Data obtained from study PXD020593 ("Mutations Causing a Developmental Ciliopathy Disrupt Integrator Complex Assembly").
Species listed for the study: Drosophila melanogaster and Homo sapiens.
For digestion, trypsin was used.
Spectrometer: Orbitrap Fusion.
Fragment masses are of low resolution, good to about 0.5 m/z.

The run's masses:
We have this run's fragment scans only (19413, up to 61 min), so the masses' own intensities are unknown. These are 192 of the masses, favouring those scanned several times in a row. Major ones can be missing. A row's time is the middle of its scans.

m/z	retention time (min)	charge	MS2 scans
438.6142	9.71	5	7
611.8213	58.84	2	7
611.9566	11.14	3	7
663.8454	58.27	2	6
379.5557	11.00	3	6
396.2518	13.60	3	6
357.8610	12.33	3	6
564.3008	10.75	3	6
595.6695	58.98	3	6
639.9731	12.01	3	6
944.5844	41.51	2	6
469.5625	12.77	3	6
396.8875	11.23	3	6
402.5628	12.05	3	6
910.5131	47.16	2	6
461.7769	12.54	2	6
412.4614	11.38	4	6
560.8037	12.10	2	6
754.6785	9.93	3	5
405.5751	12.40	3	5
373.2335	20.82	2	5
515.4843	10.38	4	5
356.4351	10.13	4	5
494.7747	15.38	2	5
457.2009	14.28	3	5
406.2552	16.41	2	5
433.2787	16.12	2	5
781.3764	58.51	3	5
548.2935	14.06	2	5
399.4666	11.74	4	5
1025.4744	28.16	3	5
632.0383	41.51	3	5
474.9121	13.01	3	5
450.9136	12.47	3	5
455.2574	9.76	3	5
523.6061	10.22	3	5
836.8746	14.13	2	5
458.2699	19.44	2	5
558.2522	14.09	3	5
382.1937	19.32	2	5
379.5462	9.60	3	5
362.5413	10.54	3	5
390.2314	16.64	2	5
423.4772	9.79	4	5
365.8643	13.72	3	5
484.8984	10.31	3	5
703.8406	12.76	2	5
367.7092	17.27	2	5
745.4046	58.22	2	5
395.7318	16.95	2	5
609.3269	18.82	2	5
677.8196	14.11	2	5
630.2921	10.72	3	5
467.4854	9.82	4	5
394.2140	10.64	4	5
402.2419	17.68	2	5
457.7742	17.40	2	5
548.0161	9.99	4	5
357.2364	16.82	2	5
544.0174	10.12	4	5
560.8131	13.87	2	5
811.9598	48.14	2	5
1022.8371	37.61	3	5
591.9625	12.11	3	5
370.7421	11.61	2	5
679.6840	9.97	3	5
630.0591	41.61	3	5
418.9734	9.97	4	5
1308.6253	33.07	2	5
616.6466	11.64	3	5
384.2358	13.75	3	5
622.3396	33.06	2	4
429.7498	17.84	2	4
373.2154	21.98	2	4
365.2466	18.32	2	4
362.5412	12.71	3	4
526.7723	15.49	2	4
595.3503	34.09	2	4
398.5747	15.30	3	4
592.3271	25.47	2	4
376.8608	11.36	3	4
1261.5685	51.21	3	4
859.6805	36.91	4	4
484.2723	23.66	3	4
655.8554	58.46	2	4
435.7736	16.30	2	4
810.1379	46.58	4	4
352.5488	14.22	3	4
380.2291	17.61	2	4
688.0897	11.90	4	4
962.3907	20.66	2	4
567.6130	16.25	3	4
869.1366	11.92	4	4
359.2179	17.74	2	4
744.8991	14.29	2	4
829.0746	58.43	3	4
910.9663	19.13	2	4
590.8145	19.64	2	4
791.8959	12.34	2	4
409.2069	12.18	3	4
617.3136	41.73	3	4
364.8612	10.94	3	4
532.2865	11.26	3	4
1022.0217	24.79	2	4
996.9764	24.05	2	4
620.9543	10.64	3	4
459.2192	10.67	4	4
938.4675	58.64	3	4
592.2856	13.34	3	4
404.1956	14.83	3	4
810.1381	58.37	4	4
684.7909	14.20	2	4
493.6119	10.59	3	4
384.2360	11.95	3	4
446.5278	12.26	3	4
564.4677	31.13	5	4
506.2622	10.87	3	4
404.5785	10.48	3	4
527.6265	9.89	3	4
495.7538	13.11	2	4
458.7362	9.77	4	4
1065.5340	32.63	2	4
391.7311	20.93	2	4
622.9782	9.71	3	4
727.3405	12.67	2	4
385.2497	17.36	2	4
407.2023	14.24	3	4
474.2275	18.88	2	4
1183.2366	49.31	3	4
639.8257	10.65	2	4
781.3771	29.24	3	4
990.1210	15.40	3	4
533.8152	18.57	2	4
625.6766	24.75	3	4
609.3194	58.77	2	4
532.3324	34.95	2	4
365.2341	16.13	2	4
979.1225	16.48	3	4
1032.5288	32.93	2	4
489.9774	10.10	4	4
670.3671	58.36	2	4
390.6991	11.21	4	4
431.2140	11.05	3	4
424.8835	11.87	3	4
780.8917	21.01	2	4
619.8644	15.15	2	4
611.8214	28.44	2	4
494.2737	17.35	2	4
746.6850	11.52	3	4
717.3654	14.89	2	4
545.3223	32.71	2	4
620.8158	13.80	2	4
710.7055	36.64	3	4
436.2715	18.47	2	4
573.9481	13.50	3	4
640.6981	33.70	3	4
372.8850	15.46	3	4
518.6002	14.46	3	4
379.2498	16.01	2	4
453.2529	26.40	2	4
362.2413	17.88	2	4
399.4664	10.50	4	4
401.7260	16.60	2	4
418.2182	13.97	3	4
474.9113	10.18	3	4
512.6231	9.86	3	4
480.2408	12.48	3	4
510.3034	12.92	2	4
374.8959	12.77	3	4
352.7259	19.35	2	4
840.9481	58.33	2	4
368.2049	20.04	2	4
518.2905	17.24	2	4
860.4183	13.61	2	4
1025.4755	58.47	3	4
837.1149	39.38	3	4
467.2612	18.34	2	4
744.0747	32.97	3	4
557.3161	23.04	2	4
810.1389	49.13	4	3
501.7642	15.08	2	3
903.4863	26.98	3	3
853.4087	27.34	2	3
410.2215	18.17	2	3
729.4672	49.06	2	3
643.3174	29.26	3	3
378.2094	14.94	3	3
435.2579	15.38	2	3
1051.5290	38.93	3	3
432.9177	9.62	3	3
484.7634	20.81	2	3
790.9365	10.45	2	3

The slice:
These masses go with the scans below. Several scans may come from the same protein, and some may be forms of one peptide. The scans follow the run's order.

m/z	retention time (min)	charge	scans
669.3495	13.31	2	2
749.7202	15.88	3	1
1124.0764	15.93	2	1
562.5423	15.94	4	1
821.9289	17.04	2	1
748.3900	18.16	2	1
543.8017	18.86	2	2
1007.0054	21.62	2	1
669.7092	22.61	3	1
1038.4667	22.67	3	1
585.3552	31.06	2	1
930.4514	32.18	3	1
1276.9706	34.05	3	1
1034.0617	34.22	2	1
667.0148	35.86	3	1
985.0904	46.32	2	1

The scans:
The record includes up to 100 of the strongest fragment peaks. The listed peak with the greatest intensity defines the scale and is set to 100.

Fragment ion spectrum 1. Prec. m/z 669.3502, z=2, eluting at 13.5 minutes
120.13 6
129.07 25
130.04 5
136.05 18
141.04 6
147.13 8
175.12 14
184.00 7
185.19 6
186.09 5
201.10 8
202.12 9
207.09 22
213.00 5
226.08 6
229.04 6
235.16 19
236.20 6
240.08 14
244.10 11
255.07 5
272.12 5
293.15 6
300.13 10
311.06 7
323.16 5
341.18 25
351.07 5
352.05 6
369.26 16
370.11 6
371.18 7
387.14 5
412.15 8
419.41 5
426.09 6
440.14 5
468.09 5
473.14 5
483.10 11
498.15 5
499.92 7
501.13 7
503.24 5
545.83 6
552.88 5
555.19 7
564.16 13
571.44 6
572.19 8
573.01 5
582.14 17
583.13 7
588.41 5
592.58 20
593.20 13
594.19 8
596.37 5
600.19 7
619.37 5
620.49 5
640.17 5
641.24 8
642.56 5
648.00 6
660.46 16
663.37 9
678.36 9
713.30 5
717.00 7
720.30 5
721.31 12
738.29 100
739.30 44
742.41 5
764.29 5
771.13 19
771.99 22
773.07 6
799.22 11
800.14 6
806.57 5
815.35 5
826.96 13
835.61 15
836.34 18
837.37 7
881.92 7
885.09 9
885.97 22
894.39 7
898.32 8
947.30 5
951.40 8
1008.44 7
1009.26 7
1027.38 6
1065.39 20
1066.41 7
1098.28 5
Explained peaks: 175.12 -> y1, 641.24 -> y5, 738.29 -> y6, 951.40 -> y9, 1008.44 -> y10, 1065.39 -> y11, 202.12 -> b3, 387.14 -> b6, 501.13 -> b8, 600.19 -> b9, 720.30 -> y6-H2O, 721.31 -> y6-NH3, 184.00 -> b3-H2O, 255.07 -> b4-H2O, 426.09 -> b7-H2O, 483.10 -> b8-H2O, 582.14 -> b9-H2O, 660.46 -> parent-H2O²⁺, 583.13 -> b9-H2O 13C, 739.30 -> y6 13C, 1066.41 -> y11 13C
Best match: GGSAGGGGVPPQQLR [0.99]

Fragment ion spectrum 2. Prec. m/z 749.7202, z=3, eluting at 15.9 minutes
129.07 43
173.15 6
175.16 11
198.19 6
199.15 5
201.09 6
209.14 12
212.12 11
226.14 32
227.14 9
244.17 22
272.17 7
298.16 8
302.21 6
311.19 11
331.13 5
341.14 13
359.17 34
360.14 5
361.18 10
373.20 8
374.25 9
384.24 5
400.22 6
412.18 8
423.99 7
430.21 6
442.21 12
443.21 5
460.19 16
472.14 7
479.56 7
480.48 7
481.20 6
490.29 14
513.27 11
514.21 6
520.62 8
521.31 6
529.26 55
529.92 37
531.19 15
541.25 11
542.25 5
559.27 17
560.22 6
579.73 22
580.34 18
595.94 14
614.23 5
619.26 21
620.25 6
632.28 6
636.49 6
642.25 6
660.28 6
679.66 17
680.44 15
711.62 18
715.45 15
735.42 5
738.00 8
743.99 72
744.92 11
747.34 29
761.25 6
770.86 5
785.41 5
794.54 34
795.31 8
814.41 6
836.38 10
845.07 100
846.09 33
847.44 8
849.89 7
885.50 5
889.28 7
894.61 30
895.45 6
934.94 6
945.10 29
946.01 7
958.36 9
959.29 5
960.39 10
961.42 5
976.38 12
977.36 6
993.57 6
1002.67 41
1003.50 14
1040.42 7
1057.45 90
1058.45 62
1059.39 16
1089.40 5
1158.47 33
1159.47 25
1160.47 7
Explained peaks: 175.16 -> y1, 361.18 -> y3, 490.29 -> y4, 619.26 -> y5, 747.34 -> y6, 374.25 -> y6²⁺, 960.39 -> y8, 1057.45 -> y9, 529.26 -> y9²⁺, 1158.47 -> y10, 579.73 -> y10²⁺, 636.49 -> y11²⁺, 679.66 -> y12²⁺, 715.45 -> y13²⁺, 794.54 -> y15²⁺, 845.07 -> y16²⁺, 894.61 -> y17²⁺, 945.10 -> y18²⁺, 1002.67 -> y19²⁺, 711.62 -> y20³⁺, 244.17 -> b2, 359.17 -> b3, 460.19 -> b4, 559.27 -> b5, 660.28 -> b6, 761.25 -> b7, 889.28 -> b9, 976.38 -> b10, 1089.40 -> b11, 595.94 -> b12²⁺, 226.14 -> b2-H2O, 341.14 -> b3-H2O, 442.21 -> b4-H2O, 541.25 -> b5-H2O, 642.25 -> b6-H2O, 958.36 -> b10-H2O, 531.19 -> a5, 360.14 -> b3 13C, 560.22 -> b5 13C, 620.25 -> y5 13C, 959.29 -> b10-H2O 13C, 961.42 -> y8 13C, 977.36 -> b10 13C, 1058.45 -> y9 13C, 1159.47 -> y10 13C
Best match: DKDTVTTGASITPNVKEESVR [0.99]

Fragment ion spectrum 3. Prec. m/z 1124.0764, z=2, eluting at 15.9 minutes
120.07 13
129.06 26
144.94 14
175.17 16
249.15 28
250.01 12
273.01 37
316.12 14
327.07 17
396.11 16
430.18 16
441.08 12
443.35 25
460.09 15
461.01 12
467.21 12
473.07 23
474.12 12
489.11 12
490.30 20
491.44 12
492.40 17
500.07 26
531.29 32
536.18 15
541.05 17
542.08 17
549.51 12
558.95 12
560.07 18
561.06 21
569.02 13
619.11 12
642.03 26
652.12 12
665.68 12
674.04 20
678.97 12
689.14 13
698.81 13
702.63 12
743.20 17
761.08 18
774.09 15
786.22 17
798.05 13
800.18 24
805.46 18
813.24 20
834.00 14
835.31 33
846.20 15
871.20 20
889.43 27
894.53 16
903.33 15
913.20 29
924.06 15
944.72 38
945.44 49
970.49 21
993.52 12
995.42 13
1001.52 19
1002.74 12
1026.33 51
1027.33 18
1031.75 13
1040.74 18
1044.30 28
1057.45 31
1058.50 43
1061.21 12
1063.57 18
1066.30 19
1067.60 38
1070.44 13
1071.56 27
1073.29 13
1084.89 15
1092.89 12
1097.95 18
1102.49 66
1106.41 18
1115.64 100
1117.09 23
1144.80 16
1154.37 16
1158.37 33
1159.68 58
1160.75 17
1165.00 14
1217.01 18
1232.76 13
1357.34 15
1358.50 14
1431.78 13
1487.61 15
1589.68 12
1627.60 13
Same neutral mass as scan 2, in a different charge state and at about the same time. Recurring here: that scan's b9, y1, y4, y5, y9, y10, y17²⁺ and y18²⁺.
Explained peaks: 175.17 -> y1, 490.30 -> y4, 619.11 -> y5, 846.20 -> y7, 1057.45 -> y9, 1158.37 -> y10, 894.53 -> y17²⁺, 945.44 -> y18²⁺, 460.09 -> b4, 889.43 -> b9, 473.07 -> y4-NH3, 541.05 -> b5-H2O, 542.08 -> b5-NH3, 743.20 -> b7-H2O, 800.18 -> b8-H2O, 871.20 -> b9-H2O, 531.29 -> a5
Best match: DKDTVTTGASITPNVKEESVR [0.99]

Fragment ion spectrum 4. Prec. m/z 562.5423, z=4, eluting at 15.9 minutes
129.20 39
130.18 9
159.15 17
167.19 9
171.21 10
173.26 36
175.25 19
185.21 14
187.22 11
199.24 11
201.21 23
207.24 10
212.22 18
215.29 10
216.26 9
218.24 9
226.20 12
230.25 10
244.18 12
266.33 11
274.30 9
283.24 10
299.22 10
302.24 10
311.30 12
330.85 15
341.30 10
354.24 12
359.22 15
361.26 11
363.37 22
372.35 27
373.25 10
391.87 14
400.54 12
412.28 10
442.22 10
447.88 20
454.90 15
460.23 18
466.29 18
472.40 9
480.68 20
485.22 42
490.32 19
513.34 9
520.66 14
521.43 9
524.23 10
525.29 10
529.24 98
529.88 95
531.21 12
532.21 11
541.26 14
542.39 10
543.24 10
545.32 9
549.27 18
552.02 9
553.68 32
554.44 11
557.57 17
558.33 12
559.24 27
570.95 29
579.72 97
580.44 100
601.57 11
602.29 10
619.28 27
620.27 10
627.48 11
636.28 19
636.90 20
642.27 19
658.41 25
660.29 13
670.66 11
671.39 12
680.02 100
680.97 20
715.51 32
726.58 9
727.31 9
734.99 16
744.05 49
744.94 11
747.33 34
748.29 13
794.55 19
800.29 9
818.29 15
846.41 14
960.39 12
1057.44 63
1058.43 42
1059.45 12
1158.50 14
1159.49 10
Same neutral mass as scan 2, at another charge and at about the same time. Shared peaks include scan 2's y9, y9²⁺, y10, y10²⁺, y11²⁺, y12²⁺, y13²⁺ and y15²⁺.
Explained peaks: 175.25 -> y1, 274.30 -> y2, 361.26 -> y3, 490.32 -> y4, 619.28 -> y5, 747.33 -> y6, 846.41 -> y7, 960.39 -> y8, 1057.44 -> y9, 529.24 -> y9²⁺, 1158.50 -> y10, 579.72 -> y10²⁺, 636.28 -> y11²⁺, 680.02 -> y12²⁺, 715.51 -> y13²⁺, 744.05 -> y14²⁺, 794.55 -> y15²⁺, 244.18 -> b2, 359.22 -> b3, 460.23 -> b4, 559.24 -> b5, 660.29 -> b6, 330.85 -> b6²⁺, 818.29 -> b8, 545.32 -> b11²⁺, 541.26 -> b5-H2O, 642.27 -> b6-H2O, 800.29 -> b8-H2O, 620.27 -> y5 13C, 748.29 -> y6 13C, 1058.43 -> y9 13C, 1159.49 -> y10 13C
Best match: DKDTVTTGASITPNVKEESVR [0.99]

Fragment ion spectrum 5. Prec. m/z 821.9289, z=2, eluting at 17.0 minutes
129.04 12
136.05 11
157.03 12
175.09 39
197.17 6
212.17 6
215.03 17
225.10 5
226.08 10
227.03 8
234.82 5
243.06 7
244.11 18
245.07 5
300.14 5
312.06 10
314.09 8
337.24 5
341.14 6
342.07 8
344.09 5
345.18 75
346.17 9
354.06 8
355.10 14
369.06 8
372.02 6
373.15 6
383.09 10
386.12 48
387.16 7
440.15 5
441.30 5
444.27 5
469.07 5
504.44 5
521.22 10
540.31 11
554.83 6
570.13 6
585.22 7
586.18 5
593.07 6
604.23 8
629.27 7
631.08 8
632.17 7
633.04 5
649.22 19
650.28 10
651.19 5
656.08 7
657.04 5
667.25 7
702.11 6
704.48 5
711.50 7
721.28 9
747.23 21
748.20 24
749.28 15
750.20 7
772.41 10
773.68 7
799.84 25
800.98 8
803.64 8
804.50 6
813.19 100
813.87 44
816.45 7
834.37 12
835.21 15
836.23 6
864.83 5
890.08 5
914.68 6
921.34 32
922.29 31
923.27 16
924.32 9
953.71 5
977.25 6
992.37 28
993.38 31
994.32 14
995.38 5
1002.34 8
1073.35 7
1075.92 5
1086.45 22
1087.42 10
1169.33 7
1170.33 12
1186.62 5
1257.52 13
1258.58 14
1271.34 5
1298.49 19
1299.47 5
Explained peaks: 175.09 -> y1, 345.18 -> y3, 1002.34 -> y10, 1186.62 -> y12, 1257.52 -> y13, 629.27 -> y13²⁺, 386.12 -> b3, 570.13 -> b5, 1086.45 -> b11, 1298.49 -> b13, 157.03 -> y1-H2O, 540.31 -> y5-NH3, 369.06 -> b3-NH3, 440.15 -> b4-NH3, 129.04 -> a1, 243.06 -> a2, 813.19 -> parent-H2O²⁺, 813.87 -> parent-NH3²⁺, 387.16 -> b3 13C, 1087.42 -> b11 13C, 1299.47 -> b13 13C
Best match: RNDALASASTVPDVAR [0.99]

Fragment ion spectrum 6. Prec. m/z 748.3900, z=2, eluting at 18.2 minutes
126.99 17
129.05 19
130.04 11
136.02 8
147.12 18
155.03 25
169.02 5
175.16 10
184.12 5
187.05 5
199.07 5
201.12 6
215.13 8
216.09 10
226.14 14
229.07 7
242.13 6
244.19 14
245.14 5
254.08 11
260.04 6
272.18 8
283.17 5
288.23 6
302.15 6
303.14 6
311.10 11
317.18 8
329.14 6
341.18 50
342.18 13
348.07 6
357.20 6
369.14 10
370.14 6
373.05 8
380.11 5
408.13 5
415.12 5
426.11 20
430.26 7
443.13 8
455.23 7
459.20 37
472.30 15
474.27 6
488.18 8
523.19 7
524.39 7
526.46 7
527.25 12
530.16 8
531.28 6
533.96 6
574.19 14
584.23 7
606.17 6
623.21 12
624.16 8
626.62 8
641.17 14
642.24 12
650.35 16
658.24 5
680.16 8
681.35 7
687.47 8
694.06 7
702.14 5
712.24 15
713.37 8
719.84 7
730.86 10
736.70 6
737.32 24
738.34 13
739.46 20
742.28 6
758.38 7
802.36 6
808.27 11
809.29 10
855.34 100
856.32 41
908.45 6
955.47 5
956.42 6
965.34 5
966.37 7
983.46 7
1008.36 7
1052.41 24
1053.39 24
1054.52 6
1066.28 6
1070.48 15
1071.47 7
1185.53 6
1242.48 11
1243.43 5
Explained peaks: 147.12 -> y1, 317.18 -> y3, 430.26 -> y4, 373.05 -> b3, 488.18 -> b4, 802.36 -> b8, 965.34 -> b9, 242.13 -> y2-H2O, 129.05 -> a1 or y1-H2O, 739.46 -> parent-H2O²⁺, 136.02 -> imm Y
Best match: RTDDAAATYTLGLK [0.90]; else ITNNPFAGGPGGAPPK isolated at M+1 [0.05]

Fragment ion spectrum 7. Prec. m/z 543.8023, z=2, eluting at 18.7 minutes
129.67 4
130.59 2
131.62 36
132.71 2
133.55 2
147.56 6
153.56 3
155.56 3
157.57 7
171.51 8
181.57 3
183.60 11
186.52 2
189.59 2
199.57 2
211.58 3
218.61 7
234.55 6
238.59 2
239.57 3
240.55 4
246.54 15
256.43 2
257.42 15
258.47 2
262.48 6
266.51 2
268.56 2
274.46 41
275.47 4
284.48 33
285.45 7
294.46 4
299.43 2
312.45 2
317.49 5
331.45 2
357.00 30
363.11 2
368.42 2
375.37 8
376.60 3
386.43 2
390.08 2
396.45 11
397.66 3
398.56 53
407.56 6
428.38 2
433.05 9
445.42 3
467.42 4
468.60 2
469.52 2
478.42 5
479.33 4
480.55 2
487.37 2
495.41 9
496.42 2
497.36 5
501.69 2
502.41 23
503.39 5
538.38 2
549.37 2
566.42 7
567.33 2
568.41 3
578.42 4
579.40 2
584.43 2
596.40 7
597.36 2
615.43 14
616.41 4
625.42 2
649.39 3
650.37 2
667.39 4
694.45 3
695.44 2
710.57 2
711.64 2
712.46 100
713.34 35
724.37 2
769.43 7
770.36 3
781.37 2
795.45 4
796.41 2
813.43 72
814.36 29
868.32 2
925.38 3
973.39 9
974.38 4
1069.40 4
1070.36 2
Explained peaks: 445.42 -> y4, 502.41 -> y5, 615.43 -> y6, 712.46 -> y7, 357.00 -> y7²⁺, 813.43 -> y8, 973.39 -> y9, 274.46 -> b2, 375.37 -> b3, 795.45 -> y8-H2O, 398.56 -> y8-H2O²⁺, 503.39 -> y5 13C, 616.41 -> y6 13C, 713.34 -> y7 13C, 796.41 -> y8-H2O 13C, 814.36 -> y8 13C, 974.38 -> y9 13C
Best match: LC(cam)TPLGQVAK [0.99]

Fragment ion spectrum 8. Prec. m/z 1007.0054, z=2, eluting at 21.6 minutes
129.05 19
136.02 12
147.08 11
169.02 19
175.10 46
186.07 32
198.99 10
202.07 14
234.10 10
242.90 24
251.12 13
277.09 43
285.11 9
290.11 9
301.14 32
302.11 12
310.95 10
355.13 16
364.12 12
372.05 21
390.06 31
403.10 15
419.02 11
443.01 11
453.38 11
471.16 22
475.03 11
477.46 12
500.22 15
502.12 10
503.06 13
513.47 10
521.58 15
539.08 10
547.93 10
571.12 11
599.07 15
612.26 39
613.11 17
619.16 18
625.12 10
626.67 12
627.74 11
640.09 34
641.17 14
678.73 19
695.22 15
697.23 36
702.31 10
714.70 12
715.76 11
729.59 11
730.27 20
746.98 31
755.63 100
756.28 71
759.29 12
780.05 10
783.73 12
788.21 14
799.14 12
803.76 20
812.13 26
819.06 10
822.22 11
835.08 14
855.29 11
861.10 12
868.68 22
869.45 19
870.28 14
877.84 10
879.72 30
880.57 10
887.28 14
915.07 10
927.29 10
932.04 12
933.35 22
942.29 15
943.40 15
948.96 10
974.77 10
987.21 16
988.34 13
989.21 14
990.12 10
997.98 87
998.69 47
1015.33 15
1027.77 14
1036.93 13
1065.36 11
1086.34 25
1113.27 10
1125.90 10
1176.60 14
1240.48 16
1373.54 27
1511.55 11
Explained peaks: 175.10 -> y1, 290.11 -> y2, 403.10 -> y3, 502.12 -> y4, 759.29 -> y6, 887.28 -> y7, 1015.33 -> y8, 1086.34 -> y9, 1373.54 -> y12, 755.63 -> y13²⁺, 933.35 -> y16²⁺, 277.09 -> b2, 390.06 -> b3, 503.06 -> b4, 640.09 -> b5, 697.23 -> b6, 927.29 -> b8, 1511.55 -> b13, 372.05 -> b3-H2O, 612.26 -> a5, 997.98 -> parent-H2O²⁺, 998.69 -> parent-NH3²⁺, 641.17 -> b5 13C
Best match: FELLHGTEAQQQEVLDR [0.99]

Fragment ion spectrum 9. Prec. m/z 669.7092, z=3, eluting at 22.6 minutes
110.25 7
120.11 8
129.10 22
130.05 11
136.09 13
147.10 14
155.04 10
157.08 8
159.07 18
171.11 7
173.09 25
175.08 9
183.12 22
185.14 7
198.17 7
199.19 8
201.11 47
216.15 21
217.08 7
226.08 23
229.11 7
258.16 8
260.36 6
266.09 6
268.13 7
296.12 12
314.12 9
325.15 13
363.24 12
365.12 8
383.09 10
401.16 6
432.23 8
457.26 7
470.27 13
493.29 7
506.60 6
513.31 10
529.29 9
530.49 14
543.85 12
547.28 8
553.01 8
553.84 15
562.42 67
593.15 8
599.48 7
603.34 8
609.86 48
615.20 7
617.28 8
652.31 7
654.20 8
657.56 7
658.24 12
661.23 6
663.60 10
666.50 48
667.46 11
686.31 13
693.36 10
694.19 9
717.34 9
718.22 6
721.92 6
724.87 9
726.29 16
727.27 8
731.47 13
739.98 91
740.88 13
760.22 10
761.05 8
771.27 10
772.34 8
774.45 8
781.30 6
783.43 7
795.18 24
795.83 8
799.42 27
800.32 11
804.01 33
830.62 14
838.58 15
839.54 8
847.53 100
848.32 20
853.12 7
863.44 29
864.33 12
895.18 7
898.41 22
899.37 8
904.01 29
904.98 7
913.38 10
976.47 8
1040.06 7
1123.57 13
Explained peaks: 147.10 -> y1, 513.31 -> y5, 726.29 -> y7, 863.44 -> y8, 432.23 -> y8²⁺, 976.47 -> y9, 553.01 -> y10²⁺, 609.86 -> y11²⁺, 666.50 -> y12²⁺, 739.98 -> y13²⁺, 804.01 -> y14²⁺, 847.53 -> y15²⁺, 904.01 -> y16²⁺, 201.11 -> b2, 314.12 -> b3, 401.16 -> b4, 529.29 -> b5, 129.10 -> y1-H2O, 229.11 -> y2-NH3, 652.31 -> y6-NH3, 183.12 -> b2-H2O, 296.12 -> b3-H2O, 383.09 -> b4-H2O, 658.24 -> b6-H2O, 771.27 -> b7-H2O, 173.09 -> a2, 120.11 -> imm F, 727.27 -> y7 13C, 864.33 -> y8 13C
Best match: EALSQFINQIHGRPVAVK [0.99]

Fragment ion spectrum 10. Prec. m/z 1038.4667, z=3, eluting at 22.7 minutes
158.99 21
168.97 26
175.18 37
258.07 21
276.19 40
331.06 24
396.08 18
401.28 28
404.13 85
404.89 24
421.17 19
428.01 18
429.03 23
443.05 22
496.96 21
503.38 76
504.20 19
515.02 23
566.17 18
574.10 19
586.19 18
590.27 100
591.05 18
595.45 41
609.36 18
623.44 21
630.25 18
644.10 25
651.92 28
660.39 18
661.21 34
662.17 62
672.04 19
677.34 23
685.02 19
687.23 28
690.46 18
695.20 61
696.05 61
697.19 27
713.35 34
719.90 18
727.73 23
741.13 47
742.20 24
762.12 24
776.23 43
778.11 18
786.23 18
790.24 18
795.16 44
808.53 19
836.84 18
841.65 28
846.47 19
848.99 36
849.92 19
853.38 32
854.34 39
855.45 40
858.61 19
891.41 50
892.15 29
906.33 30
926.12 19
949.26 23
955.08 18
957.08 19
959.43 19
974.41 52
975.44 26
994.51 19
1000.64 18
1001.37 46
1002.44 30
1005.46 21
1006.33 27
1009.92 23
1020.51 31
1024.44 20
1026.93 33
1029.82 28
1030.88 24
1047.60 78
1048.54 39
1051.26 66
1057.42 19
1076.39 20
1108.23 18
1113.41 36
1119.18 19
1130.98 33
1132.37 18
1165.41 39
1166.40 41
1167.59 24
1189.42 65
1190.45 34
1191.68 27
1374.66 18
Explained peaks: 175.18 -> y1, 276.19 -> y2, 404.13 -> y3, 503.38 -> y4, 590.27 -> y5, 661.21 -> y6, 776.23 -> y7, 891.41 -> y8, 1051.26 -> y9, 1165.41 -> y10, 906.33 -> y17²⁺, 1130.98 -> y21²⁺, 741.13 -> b8, 854.34 -> b9, 1001.37 -> b10, 1132.37 -> b11, 1189.42 -> b12, 595.45 -> b12²⁺, 651.92 -> b13²⁺, 687.23 -> b14²⁺, 331.06 -> y6²⁺ or a4, 504.20 -> y4 13C, 742.20 -> b8 13C, 1002.44 -> b10 13C, 1190.45 -> b12 13C
Best match: IASSSSHAIFMGLAGSTNDTNC(cam)DDASVQTR [0.99]

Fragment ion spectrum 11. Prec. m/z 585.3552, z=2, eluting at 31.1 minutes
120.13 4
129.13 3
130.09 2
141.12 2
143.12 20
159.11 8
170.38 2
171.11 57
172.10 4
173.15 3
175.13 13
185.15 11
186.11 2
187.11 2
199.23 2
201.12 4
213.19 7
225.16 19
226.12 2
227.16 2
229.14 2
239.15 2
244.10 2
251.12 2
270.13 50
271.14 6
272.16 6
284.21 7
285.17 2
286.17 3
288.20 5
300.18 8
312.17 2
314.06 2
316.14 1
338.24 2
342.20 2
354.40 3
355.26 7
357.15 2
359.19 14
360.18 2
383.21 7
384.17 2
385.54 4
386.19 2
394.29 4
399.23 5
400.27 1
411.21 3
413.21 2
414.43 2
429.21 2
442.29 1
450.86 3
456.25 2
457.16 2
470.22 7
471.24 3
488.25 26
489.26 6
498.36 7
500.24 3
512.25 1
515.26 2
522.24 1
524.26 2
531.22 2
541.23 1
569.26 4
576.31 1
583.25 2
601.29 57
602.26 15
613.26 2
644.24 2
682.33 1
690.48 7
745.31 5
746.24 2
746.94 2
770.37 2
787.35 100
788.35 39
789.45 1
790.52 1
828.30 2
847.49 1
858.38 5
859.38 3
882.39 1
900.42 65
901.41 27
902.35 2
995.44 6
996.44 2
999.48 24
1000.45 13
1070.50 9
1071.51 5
Explained peaks: 175.13 -> y1, 288.20 -> y2, 359.19 -> y3, 488.25 -> y4, 601.29 -> y5, 787.35 -> y6, 394.29 -> y6²⁺, 900.42 -> y7, 450.86 -> y7²⁺, 999.48 -> y8, 500.24 -> y8²⁺, 1070.50 -> y9, 171.11 -> b2, 270.13 -> b3, 383.21 -> b4, 569.26 -> b5, 995.44 -> b9, 342.20 -> y3-NH3, 470.22 -> y4-H2O, 583.25 -> y5-H2O, 770.37 -> y6-NH3, 143.12 -> a2, 355.26 -> a4, 159.11 -> imm W, 360.18 -> y3 13C, 384.17 -> b4 13C, 489.26 -> y4 13C, 602.26 -> y5 13C, 788.35 -> y6 13C, 901.41 -> y7 13C, 996.44 -> b9 13C, 1000.45 -> y8 13C, 1071.51 -> y9 13C
Best match: VAVLWLEAIR [0.99]

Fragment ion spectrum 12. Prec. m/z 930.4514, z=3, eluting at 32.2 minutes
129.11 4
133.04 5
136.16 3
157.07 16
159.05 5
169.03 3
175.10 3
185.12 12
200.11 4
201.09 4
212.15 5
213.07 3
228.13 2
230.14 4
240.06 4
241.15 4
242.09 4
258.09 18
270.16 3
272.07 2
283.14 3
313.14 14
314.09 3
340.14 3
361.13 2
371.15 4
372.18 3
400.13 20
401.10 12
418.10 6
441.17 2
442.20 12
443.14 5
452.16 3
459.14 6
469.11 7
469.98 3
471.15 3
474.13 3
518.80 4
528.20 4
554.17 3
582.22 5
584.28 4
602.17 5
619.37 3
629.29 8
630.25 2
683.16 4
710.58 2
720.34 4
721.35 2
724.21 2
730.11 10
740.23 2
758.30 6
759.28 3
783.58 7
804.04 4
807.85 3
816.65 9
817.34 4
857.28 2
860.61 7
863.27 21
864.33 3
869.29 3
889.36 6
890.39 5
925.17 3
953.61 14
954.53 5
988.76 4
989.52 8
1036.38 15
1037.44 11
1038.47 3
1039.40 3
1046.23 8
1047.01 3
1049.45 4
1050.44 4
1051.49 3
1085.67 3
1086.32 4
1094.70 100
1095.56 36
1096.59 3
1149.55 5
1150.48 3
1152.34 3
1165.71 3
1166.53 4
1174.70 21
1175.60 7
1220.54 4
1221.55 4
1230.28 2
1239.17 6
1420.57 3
Explained peaks: 175.10 -> y1, 400.13 -> y3, 528.20 -> y4, 629.29 -> y5, 758.30 -> y6, 889.36 -> y7, 1036.38 -> y8, 1149.55 -> y9, 1220.54 -> y10, 1420.57 -> y12, 953.61 -> y16²⁺, 1046.23 -> y18²⁺, 1094.70 -> y19²⁺, 730.11 -> y19³⁺, 1174.70 -> y20²⁺, 1239.17 -> y21²⁺, 185.12 -> b2, 313.14 -> b3, 442.20 -> b4, 602.17 -> b5, 157.07 -> a2 or y1-H2O, 159.05 -> imm W, 443.14 -> b4 13C, 630.25 -> y5 13C, 759.28 -> y6 13C, 1037.44 -> y8 13C, 1150.48 -> y9 13C
Best match: ALQEC(cam)PNAGELWAEAIFMETKPQR [0.99]

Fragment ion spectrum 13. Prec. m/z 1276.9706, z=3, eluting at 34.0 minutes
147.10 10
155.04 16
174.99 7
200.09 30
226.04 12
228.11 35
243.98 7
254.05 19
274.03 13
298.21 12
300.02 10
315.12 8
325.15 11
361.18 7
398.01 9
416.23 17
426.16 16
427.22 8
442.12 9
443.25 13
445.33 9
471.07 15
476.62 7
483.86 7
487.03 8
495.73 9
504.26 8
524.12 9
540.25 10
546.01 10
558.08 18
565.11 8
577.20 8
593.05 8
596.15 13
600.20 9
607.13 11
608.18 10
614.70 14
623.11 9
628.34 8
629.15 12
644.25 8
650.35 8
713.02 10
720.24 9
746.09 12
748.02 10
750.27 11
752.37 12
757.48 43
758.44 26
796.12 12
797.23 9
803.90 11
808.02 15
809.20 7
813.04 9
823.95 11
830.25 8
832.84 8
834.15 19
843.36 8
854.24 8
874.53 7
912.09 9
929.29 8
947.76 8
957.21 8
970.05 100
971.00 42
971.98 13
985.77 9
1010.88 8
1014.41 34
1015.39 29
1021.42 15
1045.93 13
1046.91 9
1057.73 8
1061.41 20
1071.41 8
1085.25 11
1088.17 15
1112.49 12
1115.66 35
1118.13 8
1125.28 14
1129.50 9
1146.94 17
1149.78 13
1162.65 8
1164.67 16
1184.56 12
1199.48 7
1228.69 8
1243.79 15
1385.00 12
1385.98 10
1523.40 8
Explained peaks: 147.10 -> y1, 416.23 -> y3, 644.25 -> y5, 1014.41 -> y9, 1115.66 -> y10, 1228.69 -> y11, 757.48 -> y14²⁺, 843.36 -> y16²⁺, 970.05 -> y19²⁺, 1085.25 -> y21²⁺, 1385.00 -> y28²⁺, 228.11 -> b2, 471.07 -> b5, 558.08 -> b6, 1061.41 -> b11, 325.15 -> b4-NH3, 540.25 -> b6-H2O, 628.34 -> b7-NH3, 929.29 -> b10-NH3, 200.09 -> a2
Best match: NLGGESSSTLDPSSGLASMVPGVATPGMLTPTGDLDLRK [0.90]

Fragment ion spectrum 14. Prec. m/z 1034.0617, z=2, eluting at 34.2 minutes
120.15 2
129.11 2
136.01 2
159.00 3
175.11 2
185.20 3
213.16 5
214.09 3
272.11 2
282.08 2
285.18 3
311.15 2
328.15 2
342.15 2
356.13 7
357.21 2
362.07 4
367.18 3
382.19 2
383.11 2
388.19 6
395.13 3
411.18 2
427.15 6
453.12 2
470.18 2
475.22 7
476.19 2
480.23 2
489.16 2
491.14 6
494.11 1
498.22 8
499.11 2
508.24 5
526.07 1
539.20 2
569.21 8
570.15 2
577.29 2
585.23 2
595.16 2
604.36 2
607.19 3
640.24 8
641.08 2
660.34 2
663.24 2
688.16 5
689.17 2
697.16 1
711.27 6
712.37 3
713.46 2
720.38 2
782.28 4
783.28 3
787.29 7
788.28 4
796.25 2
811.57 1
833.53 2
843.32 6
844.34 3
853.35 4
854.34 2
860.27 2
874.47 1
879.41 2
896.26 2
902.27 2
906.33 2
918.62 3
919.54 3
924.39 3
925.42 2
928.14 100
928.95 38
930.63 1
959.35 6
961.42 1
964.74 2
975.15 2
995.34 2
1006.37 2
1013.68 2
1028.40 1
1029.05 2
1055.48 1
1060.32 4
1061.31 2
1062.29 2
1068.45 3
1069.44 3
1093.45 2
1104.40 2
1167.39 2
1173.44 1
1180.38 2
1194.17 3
Explained peaks: 272.11 -> y2, 688.16 -> y6, 787.29 -> y7, 959.35 -> y9, 1060.32 -> y10, 879.41 -> y17²⁺, 928.14 -> y18²⁺, 213.16 -> b2, 607.19 -> b6, 356.13 -> y3-NH3, 185.20 -> a2, 282.08 -> a3, 357.21 -> y3-NH3 13C, 689.17 -> y6 13C, 788.28 -> y7 13C, 1061.31 -> y10 13C
Best match: VLPPSLLSSLTGDVPSMTPR [0.99]

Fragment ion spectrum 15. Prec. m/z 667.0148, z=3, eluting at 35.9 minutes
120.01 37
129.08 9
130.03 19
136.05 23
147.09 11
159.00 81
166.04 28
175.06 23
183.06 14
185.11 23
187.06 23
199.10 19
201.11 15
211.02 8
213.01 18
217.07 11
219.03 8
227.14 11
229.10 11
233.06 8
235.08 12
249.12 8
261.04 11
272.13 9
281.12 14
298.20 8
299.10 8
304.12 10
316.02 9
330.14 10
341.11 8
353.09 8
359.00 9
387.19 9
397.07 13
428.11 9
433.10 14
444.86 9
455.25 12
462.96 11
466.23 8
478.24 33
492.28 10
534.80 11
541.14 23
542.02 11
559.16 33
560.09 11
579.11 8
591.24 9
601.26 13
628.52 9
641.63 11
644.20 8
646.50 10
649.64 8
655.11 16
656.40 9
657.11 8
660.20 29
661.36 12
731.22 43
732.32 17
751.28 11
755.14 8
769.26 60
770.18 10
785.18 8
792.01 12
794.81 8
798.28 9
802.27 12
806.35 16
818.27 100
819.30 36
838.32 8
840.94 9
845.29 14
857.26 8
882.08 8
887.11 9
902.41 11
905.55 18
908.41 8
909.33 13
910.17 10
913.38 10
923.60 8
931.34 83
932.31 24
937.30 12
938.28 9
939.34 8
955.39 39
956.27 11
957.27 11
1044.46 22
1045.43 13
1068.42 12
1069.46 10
Explained peaks: 175.06 -> y1, 304.12 -> y2, 433.10 -> y3, 660.20 -> y5, 731.22 -> y6, 818.27 -> y7, 931.34 -> y8, 466.23 -> y8²⁺, 1044.46 -> y9, 359.00 -> b3, 559.16 -> b5, 769.26 -> b7, 955.39 -> b8, 478.24 -> b8²⁺, 1068.42 -> b9, 534.80 -> b9²⁺, 591.24 -> b10²⁺, 341.11 -> b3-H2O, 541.14 -> b5-H2O, 751.28 -> b7-H2O, 937.30 -> b8-H2O, 913.38 -> b16²⁺ or y8-H2O, 159.00 -> imm W, 560.09 -> b5 13C, 661.36 -> y5 13C, 732.32 -> y6 13C, 770.18 -> b7 13C, 819.30 -> y7 13C, 932.31 -> y8 13C, 956.27 -> b8 13C, 1045.43 -> y9 13C, 1069.46 -> b9 13C
Best match: C(cam)PTSIPLWILSANLEER [0.99]

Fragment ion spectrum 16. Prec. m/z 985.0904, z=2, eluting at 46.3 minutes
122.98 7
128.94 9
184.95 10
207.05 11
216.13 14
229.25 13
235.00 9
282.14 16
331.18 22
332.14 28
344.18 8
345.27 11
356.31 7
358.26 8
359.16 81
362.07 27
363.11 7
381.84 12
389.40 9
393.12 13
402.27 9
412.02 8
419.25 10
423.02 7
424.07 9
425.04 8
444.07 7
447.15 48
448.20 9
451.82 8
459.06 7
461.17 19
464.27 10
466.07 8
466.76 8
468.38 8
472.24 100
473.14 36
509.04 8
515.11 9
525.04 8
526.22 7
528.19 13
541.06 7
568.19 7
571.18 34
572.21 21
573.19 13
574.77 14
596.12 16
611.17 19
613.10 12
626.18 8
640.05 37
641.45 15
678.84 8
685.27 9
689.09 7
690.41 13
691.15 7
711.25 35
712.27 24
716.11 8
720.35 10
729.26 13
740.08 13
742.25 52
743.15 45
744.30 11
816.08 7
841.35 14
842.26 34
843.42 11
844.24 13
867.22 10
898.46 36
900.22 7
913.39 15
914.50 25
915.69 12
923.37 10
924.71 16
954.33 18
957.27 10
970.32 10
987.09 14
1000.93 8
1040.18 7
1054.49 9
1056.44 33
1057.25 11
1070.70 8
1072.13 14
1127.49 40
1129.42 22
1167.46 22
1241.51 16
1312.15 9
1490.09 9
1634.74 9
Explained peaks: nothing assigned
Best match: no peptide assigned

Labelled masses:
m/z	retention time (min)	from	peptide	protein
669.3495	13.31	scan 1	GGSAGGGGVPPQQLR	RE18252p (Q9VJK4)
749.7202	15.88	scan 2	DKDTVTTGASITPNVKEESVR	Asun
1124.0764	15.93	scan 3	DKDTVTTGASITPNVKEESVR	Asun
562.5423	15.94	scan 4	DKDTVTTGASITPNVKEESVR	Asun
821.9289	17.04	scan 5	RNDALASASTVPDVAR	nito
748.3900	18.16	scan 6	RTDDAAATYTLGLK	Prp6
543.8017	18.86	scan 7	LC(cam)TPLGQVAK	Asun
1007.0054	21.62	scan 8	FELLHGTEAQQQEVLDR	Prp6
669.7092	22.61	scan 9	EALSQFINQIHGRPVAVK	U6 snRNA-associated Sm-like protein LSm6 (Q9W2P5)
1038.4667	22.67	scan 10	IASSSSHAIFMGLAGSTNDTNC(cam)DDASVQTR	nito
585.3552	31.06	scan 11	VAVLWLEAIR	Prp6
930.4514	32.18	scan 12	ALQEC(cam)PNAGELWAEAIFMETKPQR	Prp6
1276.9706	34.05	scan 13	NLGGESSSTLDPSSGLASMVPGVATPGMLTPTGDLDLRK	Prp6
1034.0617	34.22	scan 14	VLPPSLLSSLTGDVPSMTPR	Dap160
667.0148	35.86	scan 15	C(cam)PTSIPLWILSANLEER	Prp6
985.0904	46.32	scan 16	unknown	-

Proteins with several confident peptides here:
- Scans 2, 3, 4 and 7: 2 peptides of Protein asunder (Asun, Q9VEX5). These scans cover residues 650-659 and 668-688 of its 689 residues.
- Scans 5 and 10: 2 peptides of RNA-binding protein spenito (nito, Q7KMJ6). These scans cover residues 614-629 and 693-722 of its 793 residues.
- Scans 6, 8, 11, 12, 13 and 15: 6 peptides of Pre-mRNA-processing factor 6 (Prp6, Q9VVU6). These scans cover residues 194-232, 714-727, 729-745, 766-775, 793-816 and 874-890 of its 931 residues.